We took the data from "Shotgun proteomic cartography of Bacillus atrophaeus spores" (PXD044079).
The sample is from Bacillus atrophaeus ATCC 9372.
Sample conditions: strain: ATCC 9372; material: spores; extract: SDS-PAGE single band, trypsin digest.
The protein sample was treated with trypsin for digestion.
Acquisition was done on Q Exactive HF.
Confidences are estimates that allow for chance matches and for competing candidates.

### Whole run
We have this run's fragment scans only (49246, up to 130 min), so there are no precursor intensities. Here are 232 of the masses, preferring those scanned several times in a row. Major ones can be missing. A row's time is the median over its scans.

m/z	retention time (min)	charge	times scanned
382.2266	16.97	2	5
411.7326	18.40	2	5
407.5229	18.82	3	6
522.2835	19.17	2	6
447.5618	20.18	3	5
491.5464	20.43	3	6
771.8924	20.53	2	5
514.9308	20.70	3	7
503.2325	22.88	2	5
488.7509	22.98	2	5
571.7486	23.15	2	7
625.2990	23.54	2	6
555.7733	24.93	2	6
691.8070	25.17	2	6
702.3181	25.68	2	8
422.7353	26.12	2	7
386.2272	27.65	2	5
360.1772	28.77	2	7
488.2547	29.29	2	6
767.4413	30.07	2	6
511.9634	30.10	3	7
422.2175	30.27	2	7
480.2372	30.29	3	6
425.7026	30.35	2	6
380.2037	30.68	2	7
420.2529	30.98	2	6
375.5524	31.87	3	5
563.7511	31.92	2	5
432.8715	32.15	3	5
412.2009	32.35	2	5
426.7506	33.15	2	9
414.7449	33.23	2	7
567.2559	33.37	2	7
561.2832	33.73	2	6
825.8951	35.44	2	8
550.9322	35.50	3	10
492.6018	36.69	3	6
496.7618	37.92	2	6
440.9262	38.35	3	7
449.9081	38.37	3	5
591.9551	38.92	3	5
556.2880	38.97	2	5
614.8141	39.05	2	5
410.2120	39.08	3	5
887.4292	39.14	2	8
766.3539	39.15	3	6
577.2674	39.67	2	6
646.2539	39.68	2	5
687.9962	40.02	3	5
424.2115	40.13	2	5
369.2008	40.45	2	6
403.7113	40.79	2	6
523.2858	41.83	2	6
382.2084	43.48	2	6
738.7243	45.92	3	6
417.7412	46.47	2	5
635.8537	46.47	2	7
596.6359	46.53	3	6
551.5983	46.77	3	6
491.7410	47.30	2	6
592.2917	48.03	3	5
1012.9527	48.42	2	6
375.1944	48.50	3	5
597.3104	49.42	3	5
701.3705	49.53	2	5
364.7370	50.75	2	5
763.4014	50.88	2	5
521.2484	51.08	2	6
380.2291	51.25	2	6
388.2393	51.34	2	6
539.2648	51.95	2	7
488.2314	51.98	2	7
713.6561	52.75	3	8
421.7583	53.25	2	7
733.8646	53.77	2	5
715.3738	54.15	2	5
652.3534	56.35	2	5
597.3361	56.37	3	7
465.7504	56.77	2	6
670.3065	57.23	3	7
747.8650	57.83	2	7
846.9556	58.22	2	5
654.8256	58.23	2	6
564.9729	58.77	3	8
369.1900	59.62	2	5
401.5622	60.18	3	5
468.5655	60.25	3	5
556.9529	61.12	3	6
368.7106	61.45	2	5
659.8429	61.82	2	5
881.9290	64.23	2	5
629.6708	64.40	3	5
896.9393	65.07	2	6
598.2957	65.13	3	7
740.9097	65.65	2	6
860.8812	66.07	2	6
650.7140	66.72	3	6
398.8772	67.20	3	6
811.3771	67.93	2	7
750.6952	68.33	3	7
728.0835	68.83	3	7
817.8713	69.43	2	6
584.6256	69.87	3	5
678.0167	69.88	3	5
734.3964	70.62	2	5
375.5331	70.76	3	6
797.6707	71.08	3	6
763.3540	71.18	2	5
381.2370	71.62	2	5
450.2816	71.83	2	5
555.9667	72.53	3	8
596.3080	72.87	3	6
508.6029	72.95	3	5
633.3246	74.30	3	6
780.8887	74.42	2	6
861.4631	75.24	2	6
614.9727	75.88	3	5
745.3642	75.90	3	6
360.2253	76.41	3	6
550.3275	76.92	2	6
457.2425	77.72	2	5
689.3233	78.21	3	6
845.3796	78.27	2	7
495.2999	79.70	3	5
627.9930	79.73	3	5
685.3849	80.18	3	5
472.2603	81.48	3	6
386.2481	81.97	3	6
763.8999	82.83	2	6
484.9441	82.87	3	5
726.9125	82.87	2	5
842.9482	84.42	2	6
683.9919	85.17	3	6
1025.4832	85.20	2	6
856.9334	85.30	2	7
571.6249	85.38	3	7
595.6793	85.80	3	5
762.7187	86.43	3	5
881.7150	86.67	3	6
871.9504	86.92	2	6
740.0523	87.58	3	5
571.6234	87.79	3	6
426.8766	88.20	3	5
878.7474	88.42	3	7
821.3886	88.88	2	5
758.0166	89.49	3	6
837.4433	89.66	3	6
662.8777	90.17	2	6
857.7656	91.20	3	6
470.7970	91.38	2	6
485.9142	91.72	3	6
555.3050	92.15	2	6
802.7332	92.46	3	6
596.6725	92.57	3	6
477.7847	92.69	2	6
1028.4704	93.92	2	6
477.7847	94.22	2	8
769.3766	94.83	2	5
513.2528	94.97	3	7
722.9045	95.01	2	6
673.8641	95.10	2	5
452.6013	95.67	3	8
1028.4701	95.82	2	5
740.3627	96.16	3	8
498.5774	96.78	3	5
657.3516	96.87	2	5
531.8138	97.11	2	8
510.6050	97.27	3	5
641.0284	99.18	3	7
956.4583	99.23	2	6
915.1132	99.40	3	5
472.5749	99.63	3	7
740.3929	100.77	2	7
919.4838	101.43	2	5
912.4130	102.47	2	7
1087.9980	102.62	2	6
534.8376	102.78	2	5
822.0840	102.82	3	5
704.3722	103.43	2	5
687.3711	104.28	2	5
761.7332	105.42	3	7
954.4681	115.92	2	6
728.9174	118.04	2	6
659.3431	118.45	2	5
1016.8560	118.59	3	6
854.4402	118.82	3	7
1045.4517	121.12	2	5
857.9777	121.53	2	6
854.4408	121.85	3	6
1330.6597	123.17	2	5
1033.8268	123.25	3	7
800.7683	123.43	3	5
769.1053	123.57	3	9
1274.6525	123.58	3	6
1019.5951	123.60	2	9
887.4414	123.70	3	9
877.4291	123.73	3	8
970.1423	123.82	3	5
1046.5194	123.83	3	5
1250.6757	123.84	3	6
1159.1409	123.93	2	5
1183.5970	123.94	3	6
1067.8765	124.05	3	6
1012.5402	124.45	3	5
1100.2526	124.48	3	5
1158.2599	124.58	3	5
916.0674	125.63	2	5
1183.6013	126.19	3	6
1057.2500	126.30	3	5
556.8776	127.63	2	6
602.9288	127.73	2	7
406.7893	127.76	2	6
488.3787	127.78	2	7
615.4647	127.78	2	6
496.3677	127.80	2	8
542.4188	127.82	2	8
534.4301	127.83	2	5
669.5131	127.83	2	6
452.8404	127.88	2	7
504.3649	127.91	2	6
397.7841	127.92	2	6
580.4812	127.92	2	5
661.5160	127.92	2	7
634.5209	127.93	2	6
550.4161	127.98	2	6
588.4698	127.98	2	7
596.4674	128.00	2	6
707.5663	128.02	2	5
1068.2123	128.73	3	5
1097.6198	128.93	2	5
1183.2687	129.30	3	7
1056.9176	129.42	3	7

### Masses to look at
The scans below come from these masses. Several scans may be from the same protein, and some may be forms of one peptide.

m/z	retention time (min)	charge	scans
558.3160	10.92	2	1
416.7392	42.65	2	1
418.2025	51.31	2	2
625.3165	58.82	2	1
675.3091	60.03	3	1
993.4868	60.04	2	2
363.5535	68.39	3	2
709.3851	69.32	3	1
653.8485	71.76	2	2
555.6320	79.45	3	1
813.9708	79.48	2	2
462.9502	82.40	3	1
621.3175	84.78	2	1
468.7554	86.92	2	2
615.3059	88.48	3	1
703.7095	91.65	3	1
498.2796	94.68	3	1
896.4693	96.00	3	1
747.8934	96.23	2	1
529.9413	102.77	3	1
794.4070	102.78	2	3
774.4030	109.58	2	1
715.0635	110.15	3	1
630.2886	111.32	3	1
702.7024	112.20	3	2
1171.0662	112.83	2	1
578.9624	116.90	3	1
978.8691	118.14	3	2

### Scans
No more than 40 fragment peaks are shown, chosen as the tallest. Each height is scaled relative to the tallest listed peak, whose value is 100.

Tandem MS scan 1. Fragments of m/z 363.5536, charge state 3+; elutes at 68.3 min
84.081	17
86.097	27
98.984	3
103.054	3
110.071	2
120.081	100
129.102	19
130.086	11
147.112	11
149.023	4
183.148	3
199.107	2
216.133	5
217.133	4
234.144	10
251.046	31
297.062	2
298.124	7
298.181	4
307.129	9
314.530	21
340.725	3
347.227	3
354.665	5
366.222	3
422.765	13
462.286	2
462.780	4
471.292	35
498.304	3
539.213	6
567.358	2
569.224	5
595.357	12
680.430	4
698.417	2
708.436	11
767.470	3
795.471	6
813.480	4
Assignments:
F immonium: 120.081
y8++: 471.292
L/I immonium: 86.097
y8+++: 314.530
y1-H2O+: 129.102
K-NH3 immonium: 84.081
y7++: 422.765
internal PIRVE: 595.357
internal PIRVEL: 708.436
y1+: 147.112
y1-NH3+: 130.086
y2+: 234.144
y2-H2O+: 216.133
y8-NH3++: 462.780
a2+: 217.133
internal IRVE: 498.304
y3+: 347.227
y6++: 366.222
y8-H2O++: 462.286
ID: FPIRVELSK
Confidence in the match: very strong

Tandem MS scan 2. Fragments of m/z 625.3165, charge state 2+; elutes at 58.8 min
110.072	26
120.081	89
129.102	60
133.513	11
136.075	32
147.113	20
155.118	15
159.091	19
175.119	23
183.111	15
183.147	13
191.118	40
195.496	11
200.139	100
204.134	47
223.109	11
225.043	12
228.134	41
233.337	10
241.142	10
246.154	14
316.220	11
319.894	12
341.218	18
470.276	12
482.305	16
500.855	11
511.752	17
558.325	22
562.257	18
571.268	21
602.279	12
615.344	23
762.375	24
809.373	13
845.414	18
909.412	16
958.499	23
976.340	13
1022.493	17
Assignments:
a2+: 200.139
y1-H2O+: 129.102
y2+: 204.134
b2+: 228.134
y8+: 762.375
y10-CH4SO+: 958.499
y7+: 615.344
y6+: 558.325
y1+: 147.113
b3+: 341.218
y9-CH4SO+: 845.414
y10++: 511.752
y10+: 1022.493
y9+: 909.412
ID: NILM[Oxidation]M[Oxidation]GPTGVGK
Confidence in the match: very strong

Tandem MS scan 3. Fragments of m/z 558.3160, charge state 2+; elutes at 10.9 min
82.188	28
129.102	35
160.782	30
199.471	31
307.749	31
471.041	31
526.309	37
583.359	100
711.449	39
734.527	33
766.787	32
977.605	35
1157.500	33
Assignments:
y5+: 583.359
y6+: 711.449
ID: M[Oxidation]EKKPLTPR
Confidence in the match: strong

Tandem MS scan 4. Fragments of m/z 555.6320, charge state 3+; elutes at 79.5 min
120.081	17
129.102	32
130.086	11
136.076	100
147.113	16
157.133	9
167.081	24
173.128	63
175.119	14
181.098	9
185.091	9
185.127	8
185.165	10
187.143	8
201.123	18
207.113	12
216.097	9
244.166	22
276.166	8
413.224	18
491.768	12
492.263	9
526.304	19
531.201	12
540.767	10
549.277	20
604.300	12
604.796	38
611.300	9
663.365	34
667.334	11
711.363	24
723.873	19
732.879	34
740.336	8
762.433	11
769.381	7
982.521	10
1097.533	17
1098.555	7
Assignments:
a2+: 173.128
y12++: 732.879
y1-H2O+: 129.102
b12++: 711.363
y2+: 244.166
y12-H2O++: 723.873
b2+: 201.123
y1+: 147.113
y11-H2O++: 667.334
y1-NH3+: 130.086
b9++: 540.767
ID: SLLDEKLKDEIVPK, carrying a calcium ion in place of two protons (+37.947 Da) at an undetermined site
Confidence in the match: weak

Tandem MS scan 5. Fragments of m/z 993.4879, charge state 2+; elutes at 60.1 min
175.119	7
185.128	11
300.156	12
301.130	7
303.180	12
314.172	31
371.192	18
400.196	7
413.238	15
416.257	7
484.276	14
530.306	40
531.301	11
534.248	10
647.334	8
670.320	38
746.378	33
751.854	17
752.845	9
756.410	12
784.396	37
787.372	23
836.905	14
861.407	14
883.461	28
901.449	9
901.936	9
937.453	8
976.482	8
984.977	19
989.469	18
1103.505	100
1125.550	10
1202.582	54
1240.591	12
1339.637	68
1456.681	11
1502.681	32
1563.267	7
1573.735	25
Assignments:
y10+: 1103.505
y12+: 1339.637
y11+: 1202.582
y5+: 530.306
y12++: 670.320
b7+: 784.396
y7+: 746.378
y13+: 1502.681
b3+: 314.172
b8+: 883.461
y14+: 1573.735
y14++: 787.372
precursor-NH3++: 984.977
y9+: 989.469
internal AEVA: 371.192
y13++: 751.854
b4+: 413.238
y8+: 861.407
y15++: 836.905
b5+: 484.276
b11+: 1240.591
internal AEV: 300.156
y3+: 303.180
b2+: 185.128
b13+: 1456.681
b10+: 1125.550
b6+: 647.334
y4+: 416.257
y1+: 175.119
internal YH: 301.130
internal YHV: 400.196
ID: IAEVAYHVNQDTDNIGAR
Confidence in the match: very strong

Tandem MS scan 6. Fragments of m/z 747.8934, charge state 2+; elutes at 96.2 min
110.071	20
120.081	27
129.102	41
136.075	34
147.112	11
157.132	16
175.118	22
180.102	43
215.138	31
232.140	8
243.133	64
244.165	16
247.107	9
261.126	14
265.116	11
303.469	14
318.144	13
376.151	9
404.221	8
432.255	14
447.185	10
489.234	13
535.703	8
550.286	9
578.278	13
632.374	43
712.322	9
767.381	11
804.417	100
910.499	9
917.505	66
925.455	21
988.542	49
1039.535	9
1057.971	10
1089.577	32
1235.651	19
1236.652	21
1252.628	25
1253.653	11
Assignments:
y8+: 804.417
y9+: 917.505
b2+: 243.133
y10+: 988.542
y6+: 632.374
Y immonium: 136.075
y11+: 1089.577
a2+: 215.138
y1+: 175.118
y4+: 432.255
b5+: 578.278
b4-H2O+: 489.234
internal YT: 265.116
internal YT-H2O: 247.107
a5+: 550.286
y2+: 232.140
ID: IEYTALGDSLTVGR
Confidence in the match: very strong

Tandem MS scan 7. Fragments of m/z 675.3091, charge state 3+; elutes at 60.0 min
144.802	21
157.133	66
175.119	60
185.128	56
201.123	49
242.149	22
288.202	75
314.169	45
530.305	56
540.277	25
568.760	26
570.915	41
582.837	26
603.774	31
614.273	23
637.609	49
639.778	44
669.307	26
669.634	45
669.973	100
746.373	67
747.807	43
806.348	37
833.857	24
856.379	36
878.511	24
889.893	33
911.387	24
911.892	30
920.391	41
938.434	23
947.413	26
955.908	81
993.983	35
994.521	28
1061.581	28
Assignments:
precursor-NH3+++ isotope: 669.973
y17++: 955.908
y7+: 746.373
a2+: 157.133
y1+: 175.119
y5+: 530.305
b2+: 185.128
precursor-NH3+++: 669.634
b3+: 314.169
b11++: 639.778
b13++: 747.807
y16++: 920.391
y14++: 806.348
b16++: 889.893
y16-NH3++: 911.892
y17-NH3++: 947.413
precursor-H2O+++: 669.307
y16-H2O++: 911.387
internal IGA: 242.149
ID: IAEVAYHVNQDTDNIGAR plus a calcium ion in place of two protons (+37.947 Da), site not determined
Confidence in the match: weak

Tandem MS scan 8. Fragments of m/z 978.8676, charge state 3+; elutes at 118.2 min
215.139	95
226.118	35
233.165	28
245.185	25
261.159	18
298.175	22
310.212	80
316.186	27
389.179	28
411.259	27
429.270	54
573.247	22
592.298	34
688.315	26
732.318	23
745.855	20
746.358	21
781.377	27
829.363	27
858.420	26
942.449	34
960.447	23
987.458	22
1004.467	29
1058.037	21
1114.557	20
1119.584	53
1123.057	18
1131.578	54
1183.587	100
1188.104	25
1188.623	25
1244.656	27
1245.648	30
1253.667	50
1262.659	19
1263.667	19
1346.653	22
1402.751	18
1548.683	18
Assignments:
b2+: 215.139
b3-H2O+: 310.212
b4+: 429.270
y22++: 1253.667
y11-NH3+: 1245.648
internal PQY: 389.179
internal TIT: 316.186
y11-H2O+: 1244.656
b4-H2O+: 411.259
y2+: 245.185
internal PQYVED: 732.318
internal TIT-H2O: 298.175
ID: ITITPQYVEDKLGTIANNKDLSQFIL
Confidence in the match: weak

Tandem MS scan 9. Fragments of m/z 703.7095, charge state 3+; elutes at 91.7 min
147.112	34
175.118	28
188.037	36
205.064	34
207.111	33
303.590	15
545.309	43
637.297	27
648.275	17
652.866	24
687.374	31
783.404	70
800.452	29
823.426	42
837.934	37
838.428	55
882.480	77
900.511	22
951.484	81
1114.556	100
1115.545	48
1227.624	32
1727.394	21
Assignments:
b9+: 1114.556
b8+: 951.484
y8+: 882.480
y7+: 783.404
b7+: 823.426
y1+: 147.112
b2-H2O+: 207.111
b10+: 1227.624
ID: [Gln->pyro-Glu]-QIVDRLDQYIVGQHDAKK
Confidence in the match: strong

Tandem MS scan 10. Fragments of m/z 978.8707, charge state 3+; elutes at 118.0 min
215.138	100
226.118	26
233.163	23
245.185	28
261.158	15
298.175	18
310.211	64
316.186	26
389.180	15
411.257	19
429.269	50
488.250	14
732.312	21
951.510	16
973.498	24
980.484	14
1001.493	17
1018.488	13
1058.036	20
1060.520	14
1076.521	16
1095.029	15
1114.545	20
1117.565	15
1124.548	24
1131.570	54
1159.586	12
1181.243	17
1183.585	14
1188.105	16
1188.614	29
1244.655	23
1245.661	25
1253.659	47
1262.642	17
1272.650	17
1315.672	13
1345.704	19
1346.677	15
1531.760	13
Assignments:
b2+: 215.138
b3-H2O+: 310.211
b4+: 429.269
y22++: 1253.659
y2+: 245.185
internal TIT: 316.186
y11-H2O+ isotope: 1245.661
y11-H2O+: 1244.655
internal PQYVED: 732.312
b4-H2O+: 411.257
b24++: 1345.704
internal TIT-H2O: 298.175
internal PQY: 389.180
internal PQYV: 488.250
ID: ITITPQYVEDKLGTIANNKDLSQFIL
Confidence in the match: weak

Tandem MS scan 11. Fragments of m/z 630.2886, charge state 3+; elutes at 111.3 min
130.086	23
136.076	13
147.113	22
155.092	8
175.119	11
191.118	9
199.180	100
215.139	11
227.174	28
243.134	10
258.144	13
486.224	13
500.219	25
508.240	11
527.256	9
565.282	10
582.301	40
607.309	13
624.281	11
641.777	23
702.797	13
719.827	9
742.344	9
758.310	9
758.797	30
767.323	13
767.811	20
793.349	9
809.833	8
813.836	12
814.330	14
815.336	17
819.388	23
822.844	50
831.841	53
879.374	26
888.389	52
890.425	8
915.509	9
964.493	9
Assignments:
a2+: 199.180
y14++: 831.841
y15++: 888.389
y14-H2O++: 822.844
b2+: 227.174
y15-H2O++: 879.374
y1-NH3+: 130.086
y7+: 819.388
y1+: 147.113
y2-H2O+: 258.144
y12++: 702.797
y13++: 767.323
y5+: 607.309
y4+: 508.240
internal LE-CO: 215.139
precursor-H2O+++: 624.281
internal LE: 243.134
y13-H2O++: 758.310
y8+: 890.425
ID: LLEELSFEAPDVTMEK + a calcium ion in place of two protons (+37.947 Da) (site open)
Confidence in the match: strong

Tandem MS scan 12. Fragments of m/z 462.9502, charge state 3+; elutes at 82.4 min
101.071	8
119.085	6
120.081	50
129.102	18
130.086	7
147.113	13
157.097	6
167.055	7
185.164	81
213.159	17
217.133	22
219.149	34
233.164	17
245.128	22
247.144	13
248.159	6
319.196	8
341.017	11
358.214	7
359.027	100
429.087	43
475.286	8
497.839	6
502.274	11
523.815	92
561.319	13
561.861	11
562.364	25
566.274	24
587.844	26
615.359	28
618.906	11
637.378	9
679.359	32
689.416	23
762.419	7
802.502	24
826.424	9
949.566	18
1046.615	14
Assignments:
y9++: 523.815
a2+: 185.164
F immonium: 120.081
y11++: 587.844
y7+: 802.502
y6+: 689.416
internal PF: 245.128
internal PF-CO: 217.133
y8+: 949.566
y1-H2O+: 129.102
b2+: 213.159
y9+: 1046.615
y1+: 147.113
y5+: 561.319
y12++: 637.378
y3+: 319.196
y8++: 475.286
y1-NH3+: 130.086
internal VG: 157.097
y2+: 248.159
ID: LVGAPFIKIEATK
Confidence in the match: very strong

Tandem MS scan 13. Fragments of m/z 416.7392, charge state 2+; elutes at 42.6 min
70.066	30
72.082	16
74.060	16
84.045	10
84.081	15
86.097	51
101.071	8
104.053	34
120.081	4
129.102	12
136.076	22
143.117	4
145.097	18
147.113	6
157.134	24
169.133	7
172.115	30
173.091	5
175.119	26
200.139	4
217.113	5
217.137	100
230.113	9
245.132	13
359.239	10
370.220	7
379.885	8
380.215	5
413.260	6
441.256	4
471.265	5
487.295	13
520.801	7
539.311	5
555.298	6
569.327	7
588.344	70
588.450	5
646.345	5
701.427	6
Assignments:
a2+: 217.137
y5+: 588.344
L/I immonium: 86.097
M immonium: 104.053
y1+: 175.119
T immonium: 74.060
b2+: 245.132
y4+: 487.295
y3+: 359.239
Q-NH3 immonium: 84.045
internal TQ: 230.113
Q immonium: 101.071
y6+: 701.427
ID: MITQIAR
Confidence in the match: very strong

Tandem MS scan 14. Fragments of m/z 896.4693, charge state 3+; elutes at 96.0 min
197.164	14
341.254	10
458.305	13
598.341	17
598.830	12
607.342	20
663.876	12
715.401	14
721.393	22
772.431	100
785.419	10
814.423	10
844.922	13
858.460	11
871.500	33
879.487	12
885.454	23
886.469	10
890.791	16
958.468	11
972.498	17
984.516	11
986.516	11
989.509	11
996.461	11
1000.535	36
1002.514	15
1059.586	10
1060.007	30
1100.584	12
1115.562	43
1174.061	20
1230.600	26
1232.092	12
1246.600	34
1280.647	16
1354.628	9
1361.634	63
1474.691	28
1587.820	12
Assignments:
y7+: 772.431
y12+: 1361.634
y10+: 1115.562
y9+: 1000.535
y11+: 1246.600
y8+: 871.500
y13+: 1474.691
y22++: 1230.600
b8+: 885.454
b13++: 721.393
b11++: 607.342
y21++: 1174.061
b9+: 972.498
b11-H2O++: 598.341
precursor-NH3+++: 890.791
y6+: 715.401
y4+: 458.305
y14+: 1587.820
b11-NH3++: 598.830
b12++: 663.876
b10+: 1100.584
b17++: 958.468
y15++: 858.460
b7+: 814.423
b3+: 341.254
ID: KVLTNEEASKLIDMDEVGQEAVLR
Confidence in the match: very strong

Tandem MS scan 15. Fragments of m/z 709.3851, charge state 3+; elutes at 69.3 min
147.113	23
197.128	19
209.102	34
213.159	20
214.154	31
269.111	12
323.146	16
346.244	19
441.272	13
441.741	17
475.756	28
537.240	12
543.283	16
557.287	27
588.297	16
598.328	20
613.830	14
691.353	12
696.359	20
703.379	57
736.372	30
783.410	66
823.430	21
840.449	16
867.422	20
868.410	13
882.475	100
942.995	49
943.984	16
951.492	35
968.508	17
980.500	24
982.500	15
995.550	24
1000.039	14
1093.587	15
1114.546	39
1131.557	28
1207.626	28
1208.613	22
Relative to scan 9, this peptide measures about 17.03 Da heavier. The peaks in common include scan 9's y1+, y7+ and y8+. Shifted by that mass: scan 9's b7+ to 840.449, b8+ to 968.508, b9+ to 1131.557.
Assignments:
y8+: 882.475
y7+: 783.410
precursor-H2O+++: 703.379
y16++: 942.995
b9-NH3+: 1114.546
b8-NH3+: 951.492
a2+: 214.154
b9+: 1131.557
b8-H2O++: 475.756
b9-H2O++: 557.287
y9+: 995.550
y1+: 147.113
b7-NH3+: 823.430
internal IV: 213.159
y5+: 598.328
y3+: 346.244
y8++: 441.741
b8+: 968.508
internal GQH: 323.146
b7+: 840.449
b10-H2O++: 613.830
ID: QIVDRLDQYIVGQHDAKK
Confidence in the match: very strong

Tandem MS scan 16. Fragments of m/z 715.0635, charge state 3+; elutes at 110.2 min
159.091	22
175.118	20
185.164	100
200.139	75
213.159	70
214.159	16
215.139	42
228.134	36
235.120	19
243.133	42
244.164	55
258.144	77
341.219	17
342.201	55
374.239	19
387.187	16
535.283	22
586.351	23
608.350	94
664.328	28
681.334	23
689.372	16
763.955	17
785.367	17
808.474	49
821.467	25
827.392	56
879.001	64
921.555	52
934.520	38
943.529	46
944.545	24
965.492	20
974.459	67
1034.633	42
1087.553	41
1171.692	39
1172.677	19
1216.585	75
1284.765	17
Assignments:
y5+: 608.350
b3+: 258.144
y15++: 879.001
y8+: 921.555
y7+: 808.474
y16++: 943.529
y9+: 1034.633
y10+: 1171.692
y16-H2O++: 934.520
y10++: 586.351
y3+: 374.239
y13++: 763.955
b4+: 387.187
ID: SGLETEEILHLLSLPHVQK
Confidence in the match: very strong
Probable co-eluting peptide: LVELFYESGFPK/2 at m/z 714.87, with b2+ 213.159, y2+ 244.164, b3+ 342.201, y5+ 535.283, y6+ 664.328, y7+ 827.392, y8+ 974.459, y10+ 1216.585

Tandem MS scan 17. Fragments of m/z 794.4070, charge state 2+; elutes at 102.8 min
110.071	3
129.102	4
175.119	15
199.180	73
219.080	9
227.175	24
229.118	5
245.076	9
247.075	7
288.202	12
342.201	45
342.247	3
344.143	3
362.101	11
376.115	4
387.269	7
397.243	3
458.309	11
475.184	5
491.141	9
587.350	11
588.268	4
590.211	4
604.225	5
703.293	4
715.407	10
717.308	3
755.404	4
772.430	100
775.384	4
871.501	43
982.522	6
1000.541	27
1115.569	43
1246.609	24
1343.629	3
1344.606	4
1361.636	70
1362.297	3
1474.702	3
Against scan 14, the neutral mass is about 1099.59 Da lighter. Recurring here: scan 14's y4+, y6+, y7+, y8+, y9+, y10+, y11+ and y12+.
Assignments:
y7+: 772.430
a2+: 199.180
y12+: 1361.636
b3+: 342.201
y10+: 1115.569
y8+: 871.501
y9+: 1000.541
b2+: 227.175
y11+: 1246.609
y1+: 175.119
y2+: 288.202
y4+: 458.309
internal DMD: 362.101
y5+: 587.350
y6+: 715.407
internal DMDE: 491.141
internal DM-CO: 219.080
internal DE: 245.076
y3+: 387.269
internal DM: 247.075
y9-H2O+: 982.522
internal IDMD: 475.184
internal ID: 229.118
b5+: 588.268
y7-NH3+: 755.404
internal MDE: 376.115
y12-NH3+: 1344.606
internal DEV: 344.143
y12-H2O+: 1343.629
b6+: 717.308
ID: LIDMDEVGQEAVLR
Confidence in the match: very strong

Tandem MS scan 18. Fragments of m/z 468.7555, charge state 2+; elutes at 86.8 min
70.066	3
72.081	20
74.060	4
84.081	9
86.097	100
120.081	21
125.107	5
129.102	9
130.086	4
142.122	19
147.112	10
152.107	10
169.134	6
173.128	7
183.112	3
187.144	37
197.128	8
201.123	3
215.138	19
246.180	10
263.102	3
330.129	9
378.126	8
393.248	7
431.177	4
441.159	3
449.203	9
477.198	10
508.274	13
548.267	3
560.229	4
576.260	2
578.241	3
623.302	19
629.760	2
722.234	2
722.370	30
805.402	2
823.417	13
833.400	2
Assignments:
L/I immonium: 86.097
a2+: 187.144
y6+: 722.370
F immonium: 120.081
V immonium: 72.081
b2+: 215.138
y5+: 623.302
y4+: 508.274
y7+: 823.417
y1+: 147.112
internal VDDF: 477.198
y2+: 246.180
y1-H2O+: 129.102
K-NH3 immonium: 84.081
internal VDD: 330.129
internal DDF: 378.126
b2-H2O+: 197.128
internal TV-CO: 173.128
y3+: 393.248
T immonium: 74.060
y1-NH3+: 130.086
internal TVDD: 431.177
internal TV: 201.123
internal TV-H2O: 183.112
internal DF: 263.102
y7-H2O+: 805.402
ID: LTVDDFVK
Confidence in the match: very strong

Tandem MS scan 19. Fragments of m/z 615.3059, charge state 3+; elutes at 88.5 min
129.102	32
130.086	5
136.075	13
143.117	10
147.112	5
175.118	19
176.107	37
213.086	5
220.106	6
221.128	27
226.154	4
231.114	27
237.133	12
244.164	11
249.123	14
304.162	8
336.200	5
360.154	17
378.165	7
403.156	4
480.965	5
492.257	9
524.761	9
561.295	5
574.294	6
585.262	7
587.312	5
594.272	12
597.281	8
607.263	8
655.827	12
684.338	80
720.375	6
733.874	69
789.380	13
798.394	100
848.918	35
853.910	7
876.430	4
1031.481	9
Assignments:
y14++: 798.394
y12++: 684.338
y13++: 733.874
y15++: 848.918
b2-H2O+: 231.114
a2+: 221.128
y1+: 175.118
b3-H2O+: 360.154
b2+: 249.123
Y immonium: 136.075
y14-H2O++: 789.380
y11++: 655.827
y9++: 524.761
y4+: 492.257
y9-NH3+: 1031.481
b3+: 378.165
y10++: 574.294
y6+: 720.375
ID: FTEVGYVGRDVESMVR
Confidence in the match: very strong

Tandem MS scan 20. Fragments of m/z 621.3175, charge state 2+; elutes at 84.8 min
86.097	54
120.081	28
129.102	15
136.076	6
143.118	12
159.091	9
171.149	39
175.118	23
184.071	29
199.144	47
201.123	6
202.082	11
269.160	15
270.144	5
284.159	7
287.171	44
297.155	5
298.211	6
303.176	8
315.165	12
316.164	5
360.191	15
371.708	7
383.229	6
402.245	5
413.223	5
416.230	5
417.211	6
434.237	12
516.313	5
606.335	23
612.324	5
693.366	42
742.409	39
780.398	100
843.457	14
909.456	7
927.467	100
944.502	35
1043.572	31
Assignments:
y8+: 927.467
y7+: 780.398
L/I immonium: 86.097
a4+: 287.171
y6+: 693.366
b3-H2O+: 184.071
F immonium: 120.081
y5+: 606.335
y1+: 175.118
b4+: 315.165
b3+: 202.082
y2+: 303.176
y8-H2O+: 909.456
y3+: 402.245
b4-H2O+: 297.155
ID: GSGLFSSGFVQR
Confidence in the match: very strong
Probable co-eluting peptide: VVVTTPELLDR/2 at m/z 621.36, with b2+ 199.144, b3+ 298.211, y4+ 516.313, y6+ 742.409, y7+ 843.457, y8+ 944.502, y9+ 1043.572

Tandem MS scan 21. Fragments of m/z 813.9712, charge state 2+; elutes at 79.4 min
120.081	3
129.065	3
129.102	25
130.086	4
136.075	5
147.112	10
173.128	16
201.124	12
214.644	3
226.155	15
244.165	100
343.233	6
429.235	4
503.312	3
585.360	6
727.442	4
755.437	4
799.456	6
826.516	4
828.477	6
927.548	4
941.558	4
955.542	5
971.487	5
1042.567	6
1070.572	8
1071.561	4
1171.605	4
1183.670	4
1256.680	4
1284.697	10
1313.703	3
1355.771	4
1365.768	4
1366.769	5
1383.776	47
Assignments:
y2+: 244.165
b12+: 1383.776
y1-H2O+: 129.102
a2+: 173.128
y2-H2O+: 226.155
b2+: 201.124
b11+: 1284.697
y1+: 147.112
y7+: 828.477
y5+: 585.360
y3+: 343.233
b7+: 799.456
b9+: 1042.567
b12-NH3+: 1366.769
b8+: 927.548
b10+: 1171.605
b12-H2O+: 1365.768
y8+: 941.558
y1-NH3+: 130.086
a12+: 1355.771
b4+: 429.235
ID: SLLDEKLKDEIVPK
Confidence in the match: very strong

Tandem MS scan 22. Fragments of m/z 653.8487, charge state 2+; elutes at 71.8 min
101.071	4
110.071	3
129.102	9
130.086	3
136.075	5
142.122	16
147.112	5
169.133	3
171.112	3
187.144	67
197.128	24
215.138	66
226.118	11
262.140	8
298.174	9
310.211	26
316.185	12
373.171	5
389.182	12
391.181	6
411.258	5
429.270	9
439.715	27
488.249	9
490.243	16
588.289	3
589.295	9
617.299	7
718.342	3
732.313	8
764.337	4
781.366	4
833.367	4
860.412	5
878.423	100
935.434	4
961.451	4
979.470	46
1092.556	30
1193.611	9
Assignments:
y7+: 878.423
a2+: 187.144
b2+: 215.138
y8+: 979.470
y9+: 1092.556
y7++: 439.715
b3-H2O+: 310.211
b2-H2O+: 197.128
internal TIT: 316.185
internal PQY: 389.182
internal PQ: 226.118
y10+: 1193.611
y1-H2O+: 129.102
internal PQYV: 488.249
b4+: 429.270
internal TIT-H2O: 298.174
y2+: 262.140
internal PQYVED: 732.313
y3+: 391.181
Y immonium: 136.075
y3-H2O+: 373.171
y1+: 147.112
y7-H2O+: 860.412
b4-H2O+: 411.258
y6+: 781.366
y6-NH3+: 764.337
y8-H2O+: 961.451
Q immonium: 101.071
y1-NH3+: 130.086
ID: ITITPQYVEDK
Confidence in the match: very strong

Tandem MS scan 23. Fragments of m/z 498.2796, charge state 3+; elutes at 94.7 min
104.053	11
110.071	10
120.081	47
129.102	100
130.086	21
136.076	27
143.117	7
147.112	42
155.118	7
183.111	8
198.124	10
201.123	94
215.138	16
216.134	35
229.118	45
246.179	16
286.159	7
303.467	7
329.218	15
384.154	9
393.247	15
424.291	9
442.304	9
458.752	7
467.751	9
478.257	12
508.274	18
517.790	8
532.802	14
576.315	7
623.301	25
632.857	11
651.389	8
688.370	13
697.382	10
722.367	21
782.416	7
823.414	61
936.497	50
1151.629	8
Compared with scan 18, the neutral mass is about 556.32 Da heavier. The peaks in common include that scan's y1+, y2+, y3+, y4+, y5+, y6+ and y7+.
Assignments:
y1-H2O+: 129.102
a2+: 201.123
y7+: 823.414
y8+: 936.497
F immonium: 120.081
b2+: 229.118
y1+: 147.112
internal SK: 216.134
y5+: 623.301
y6+: 722.367
y1-NH3+: 130.086
y4+: 508.274
internal LT: 215.138
y2+: 246.179
y3+: 393.247
internal LSK: 329.218
y9++: 532.802
y12-H2O++: 688.370
y11++: 632.857
y12++: 697.382
internal SK-H2O: 198.124
y10+: 1151.629
y10++: 576.315
ID: VELSKLTVDDFVK
Confidence in the match: very strong

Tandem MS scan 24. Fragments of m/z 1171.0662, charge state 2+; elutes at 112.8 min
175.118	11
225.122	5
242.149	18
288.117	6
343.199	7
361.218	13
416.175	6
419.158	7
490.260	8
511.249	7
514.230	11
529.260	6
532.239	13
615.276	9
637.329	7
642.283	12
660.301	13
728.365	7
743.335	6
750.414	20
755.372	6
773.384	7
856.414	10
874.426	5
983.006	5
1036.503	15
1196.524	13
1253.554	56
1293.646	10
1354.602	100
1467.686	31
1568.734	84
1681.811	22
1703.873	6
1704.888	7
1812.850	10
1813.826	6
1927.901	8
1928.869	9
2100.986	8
Assignments:
y12+: 1354.602
y14+: 1568.734
y11+: 1253.554
y13+: 1467.686
y15+: 1681.811
y6+: 750.414
b2+: 242.149
y9+: 1036.503
b6+: 660.301
y3+: 361.218
y10+: 1196.524
y1+: 175.118
y16+: 1812.850
b8-H2O+: 856.414
y4+: 490.260
y5+: 637.329
b5-H2O+: 511.249
b7+: 773.384
b3+: 343.199
internal TADM: 419.158
b5+: 529.260
internal QTAD: 416.175
b7-H2O+: 755.372
internal TAD: 288.117
b2-NH3+: 225.122
b8+: 874.426
ID: IQTADMITITGC[Carbamidomethyl]GNDLFESVR
Confidence in the match: very strong

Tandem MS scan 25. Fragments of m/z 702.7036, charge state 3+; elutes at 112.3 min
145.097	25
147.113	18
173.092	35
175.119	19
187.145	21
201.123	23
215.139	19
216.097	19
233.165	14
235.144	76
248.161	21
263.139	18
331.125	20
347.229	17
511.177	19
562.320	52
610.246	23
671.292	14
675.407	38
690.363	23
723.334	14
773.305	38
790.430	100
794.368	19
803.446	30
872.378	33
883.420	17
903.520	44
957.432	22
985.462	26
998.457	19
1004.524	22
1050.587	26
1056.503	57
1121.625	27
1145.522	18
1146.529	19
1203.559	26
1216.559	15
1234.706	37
Assignments: -
ID: unassigned
Part of the spectrum fits: VYEDEHVLAFLDISQVTK/3 at m/z 702.70, with y1+ 147.113, y2+ 248.161, b2+ 263.139, y3+ 347.229, y5+ 562.320, y6+ 675.407, b6+ 773.305, y7+ 790.430, b7+ 872.378, y8+ 903.520, b8+ 985.462, y9+ 1050.587, b9+ 1056.503, y10+ 1121.625, y11+ 1234.706

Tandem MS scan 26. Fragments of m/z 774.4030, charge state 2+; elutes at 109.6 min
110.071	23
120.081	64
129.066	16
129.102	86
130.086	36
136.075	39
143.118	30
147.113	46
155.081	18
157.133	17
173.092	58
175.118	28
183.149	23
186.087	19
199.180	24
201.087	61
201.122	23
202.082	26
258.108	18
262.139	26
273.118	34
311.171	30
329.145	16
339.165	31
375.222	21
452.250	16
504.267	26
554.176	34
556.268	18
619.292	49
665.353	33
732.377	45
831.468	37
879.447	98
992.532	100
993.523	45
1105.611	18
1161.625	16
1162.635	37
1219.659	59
Assignments:
y8+: 992.532
y7+: 879.447
y1-H2O+: 129.102
F immonium: 120.081
b2+: 201.087
y11+: 1219.659
a2+: 173.092
y5+: 619.292
y1+: 147.113
y6+: 732.377
y10+: 1162.635
y1-NH3+: 130.086
y12-H2O++: 665.353
y4+: 504.267
y2+: 262.139
y3+: 375.222
internal QG: 186.087
b6+: 556.268
internal EQ: 258.108
y9+: 1105.611
b3+: 329.145
ID: AEQGGIIFIDEIDK
Confidence in the match: very strong

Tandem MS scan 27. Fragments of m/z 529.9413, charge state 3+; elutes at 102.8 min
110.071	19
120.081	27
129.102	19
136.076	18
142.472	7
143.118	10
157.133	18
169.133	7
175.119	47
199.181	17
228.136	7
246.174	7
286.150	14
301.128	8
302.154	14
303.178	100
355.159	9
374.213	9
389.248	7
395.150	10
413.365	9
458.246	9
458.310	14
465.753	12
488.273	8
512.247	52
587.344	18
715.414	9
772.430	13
Same neutral mass as scan 17, at another charge and at about the same time. The peaks in common include scan 17's y1+, y4+, y5+, y6+ and y7+.
Assignments:
y1+: 175.119
y5+: 587.344
a2+: 199.181
y4+: 458.310
y7+: 772.430
y6+: 715.414
ID: LIDMDEVGQEAVLR
Confidence in the match: strong

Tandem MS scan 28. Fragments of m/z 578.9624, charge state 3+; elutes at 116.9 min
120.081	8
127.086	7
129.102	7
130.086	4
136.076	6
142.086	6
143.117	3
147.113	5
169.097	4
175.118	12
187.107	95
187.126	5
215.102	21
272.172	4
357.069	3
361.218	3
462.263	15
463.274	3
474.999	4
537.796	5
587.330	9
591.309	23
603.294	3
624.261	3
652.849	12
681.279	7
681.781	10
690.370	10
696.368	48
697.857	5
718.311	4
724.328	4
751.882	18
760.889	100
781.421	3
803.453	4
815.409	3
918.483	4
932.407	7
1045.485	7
Assignments:
y13++: 760.889
a2+: 187.107
y12++: 696.368
y5+: 591.309
b2+: 215.102
y13-H2O++: 751.882
y4+: 462.263
y1+: 175.118
y11++: 652.849
y6+: 690.370
y10++: 587.330
b8+: 932.407
b9+: 1045.485
y9++: 537.796
y8+: 918.483
y7+: 803.453
y3+: 361.218
ID: DVESMVRDLVETSVR
Confidence in the match: very strong

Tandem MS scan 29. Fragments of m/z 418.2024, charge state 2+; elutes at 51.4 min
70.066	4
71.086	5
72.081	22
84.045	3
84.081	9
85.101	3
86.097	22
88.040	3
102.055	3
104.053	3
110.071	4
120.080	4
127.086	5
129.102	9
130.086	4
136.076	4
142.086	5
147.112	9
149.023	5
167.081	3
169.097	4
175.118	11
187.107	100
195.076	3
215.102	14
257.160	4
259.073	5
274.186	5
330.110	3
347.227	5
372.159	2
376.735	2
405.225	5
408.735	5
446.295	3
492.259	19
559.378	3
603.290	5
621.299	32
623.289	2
Assignments:
a2+: 187.107
y5+: 621.299
V immonium: 72.081
y4+: 492.259
b2+: 215.102
y1+: 175.118
y5-H2O+: 603.290
y3+: 405.225
y2+: 274.186
y2-NH3+: 257.160
E immonium: 102.055
M immonium: 104.053
E-H2O immonium: 84.045
a1+: 88.040
ID: DVESMVR
Confidence in the match: very strong

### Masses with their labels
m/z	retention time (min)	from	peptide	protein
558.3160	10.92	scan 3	M[Oxidation]EKKPLTPR	hslU
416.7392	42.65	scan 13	MITQIAR	Lysophospholipase (A0ABN3ZIE5)
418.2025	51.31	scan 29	DVESMVR	hslU
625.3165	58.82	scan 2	NILM[Oxidation]M[Oxidation]GPTGVGK	hslU
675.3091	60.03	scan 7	IAEVAYHVNQDTDNIGAR with a calcium ion in place of two protons (+37.947 Da); the site is not settled (only a guess)	hslU, if the peptide is right
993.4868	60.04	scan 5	IAEVAYHVNQDTDNIGAR	hslU
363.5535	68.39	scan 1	FPIRVELSK	hslU
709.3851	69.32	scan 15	QIVDRLDQYIVGQHDAKK	hslU
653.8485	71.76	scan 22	ITITPQYVEDK	hslU
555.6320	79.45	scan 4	SLLDEKLKDEIVPK with a calcium ion in place of two protons (+37.947 Da) (unlocalised) (only a guess)	hslU, if the peptide is right
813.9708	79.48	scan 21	SLLDEKLKDEIVPK	hslU
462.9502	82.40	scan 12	LVGAPFIKIEATK	hslU
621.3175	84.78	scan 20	GSGLFSSGFVQR	Lysophospholipase (A0ABN3ZIE5)
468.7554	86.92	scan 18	LTVDDFVK	hslU
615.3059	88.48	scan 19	FTEVGYVGRDVESMVR	hslU
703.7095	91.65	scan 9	[Gln->pyro-Glu]-QIVDRLDQYIVGQHDAKK	hslU
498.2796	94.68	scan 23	VELSKLTVDDFVK	hslU
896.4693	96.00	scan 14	KVLTNEEASKLIDMDEVGQEAVLR	hslU
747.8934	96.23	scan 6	IEYTALGDSLTVGR	Lysophospholipase (A0ABN3ZIE5)
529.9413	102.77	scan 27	LIDMDEVGQEAVLR	hslU
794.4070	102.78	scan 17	LIDMDEVGQEAVLR	hslU
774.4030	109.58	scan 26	AEQGGIIFIDEIDK	hslU
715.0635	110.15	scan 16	SGLETEEILHLLSLPHVQK	Lysophospholipase (A0ABN3ZIE5)
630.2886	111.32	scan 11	LLEELSFEAPDVTMEK, carrying a calcium ion in place of two protons (+37.947 Da) at an undetermined site	hslU
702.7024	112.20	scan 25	not assigned	-
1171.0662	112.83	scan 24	IQTADMITITGC[Carbamidomethyl]GNDLFESVR	Lysophospholipase (A0ABN3ZIE5)
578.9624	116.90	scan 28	DVESMVRDLVETSVR	hslU
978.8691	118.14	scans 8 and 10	ITITPQYVEDKLGTIANNKDLSQFIL (uncertain)	hslU, if the peptide is right

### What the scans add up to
- Scans 1, 2, 3, 5, 9, 11, 12, 14, 15, 17, 18, 19, 21, 22, 23, 26, 27, 28 and 29: 17 peptides of ATP-dependent protease ATPase subunit HslU (hslU, A0ABM5LW89). These scans cover residues 1-27, 40-65, 75-111, 246-283, 350-366, 400-417 and 426-452 of its 467 residues. Scans 4, 7, 8 and 10 may belong here too.
- Scans 6, 13, 16, 20 and 24: 5 peptides of Lysophospholipase (BATR1942_20770, A0ABN3ZIE5). These scans cover residues 3-28, 49-67, 69-89 and 114-120 of its 212 residues.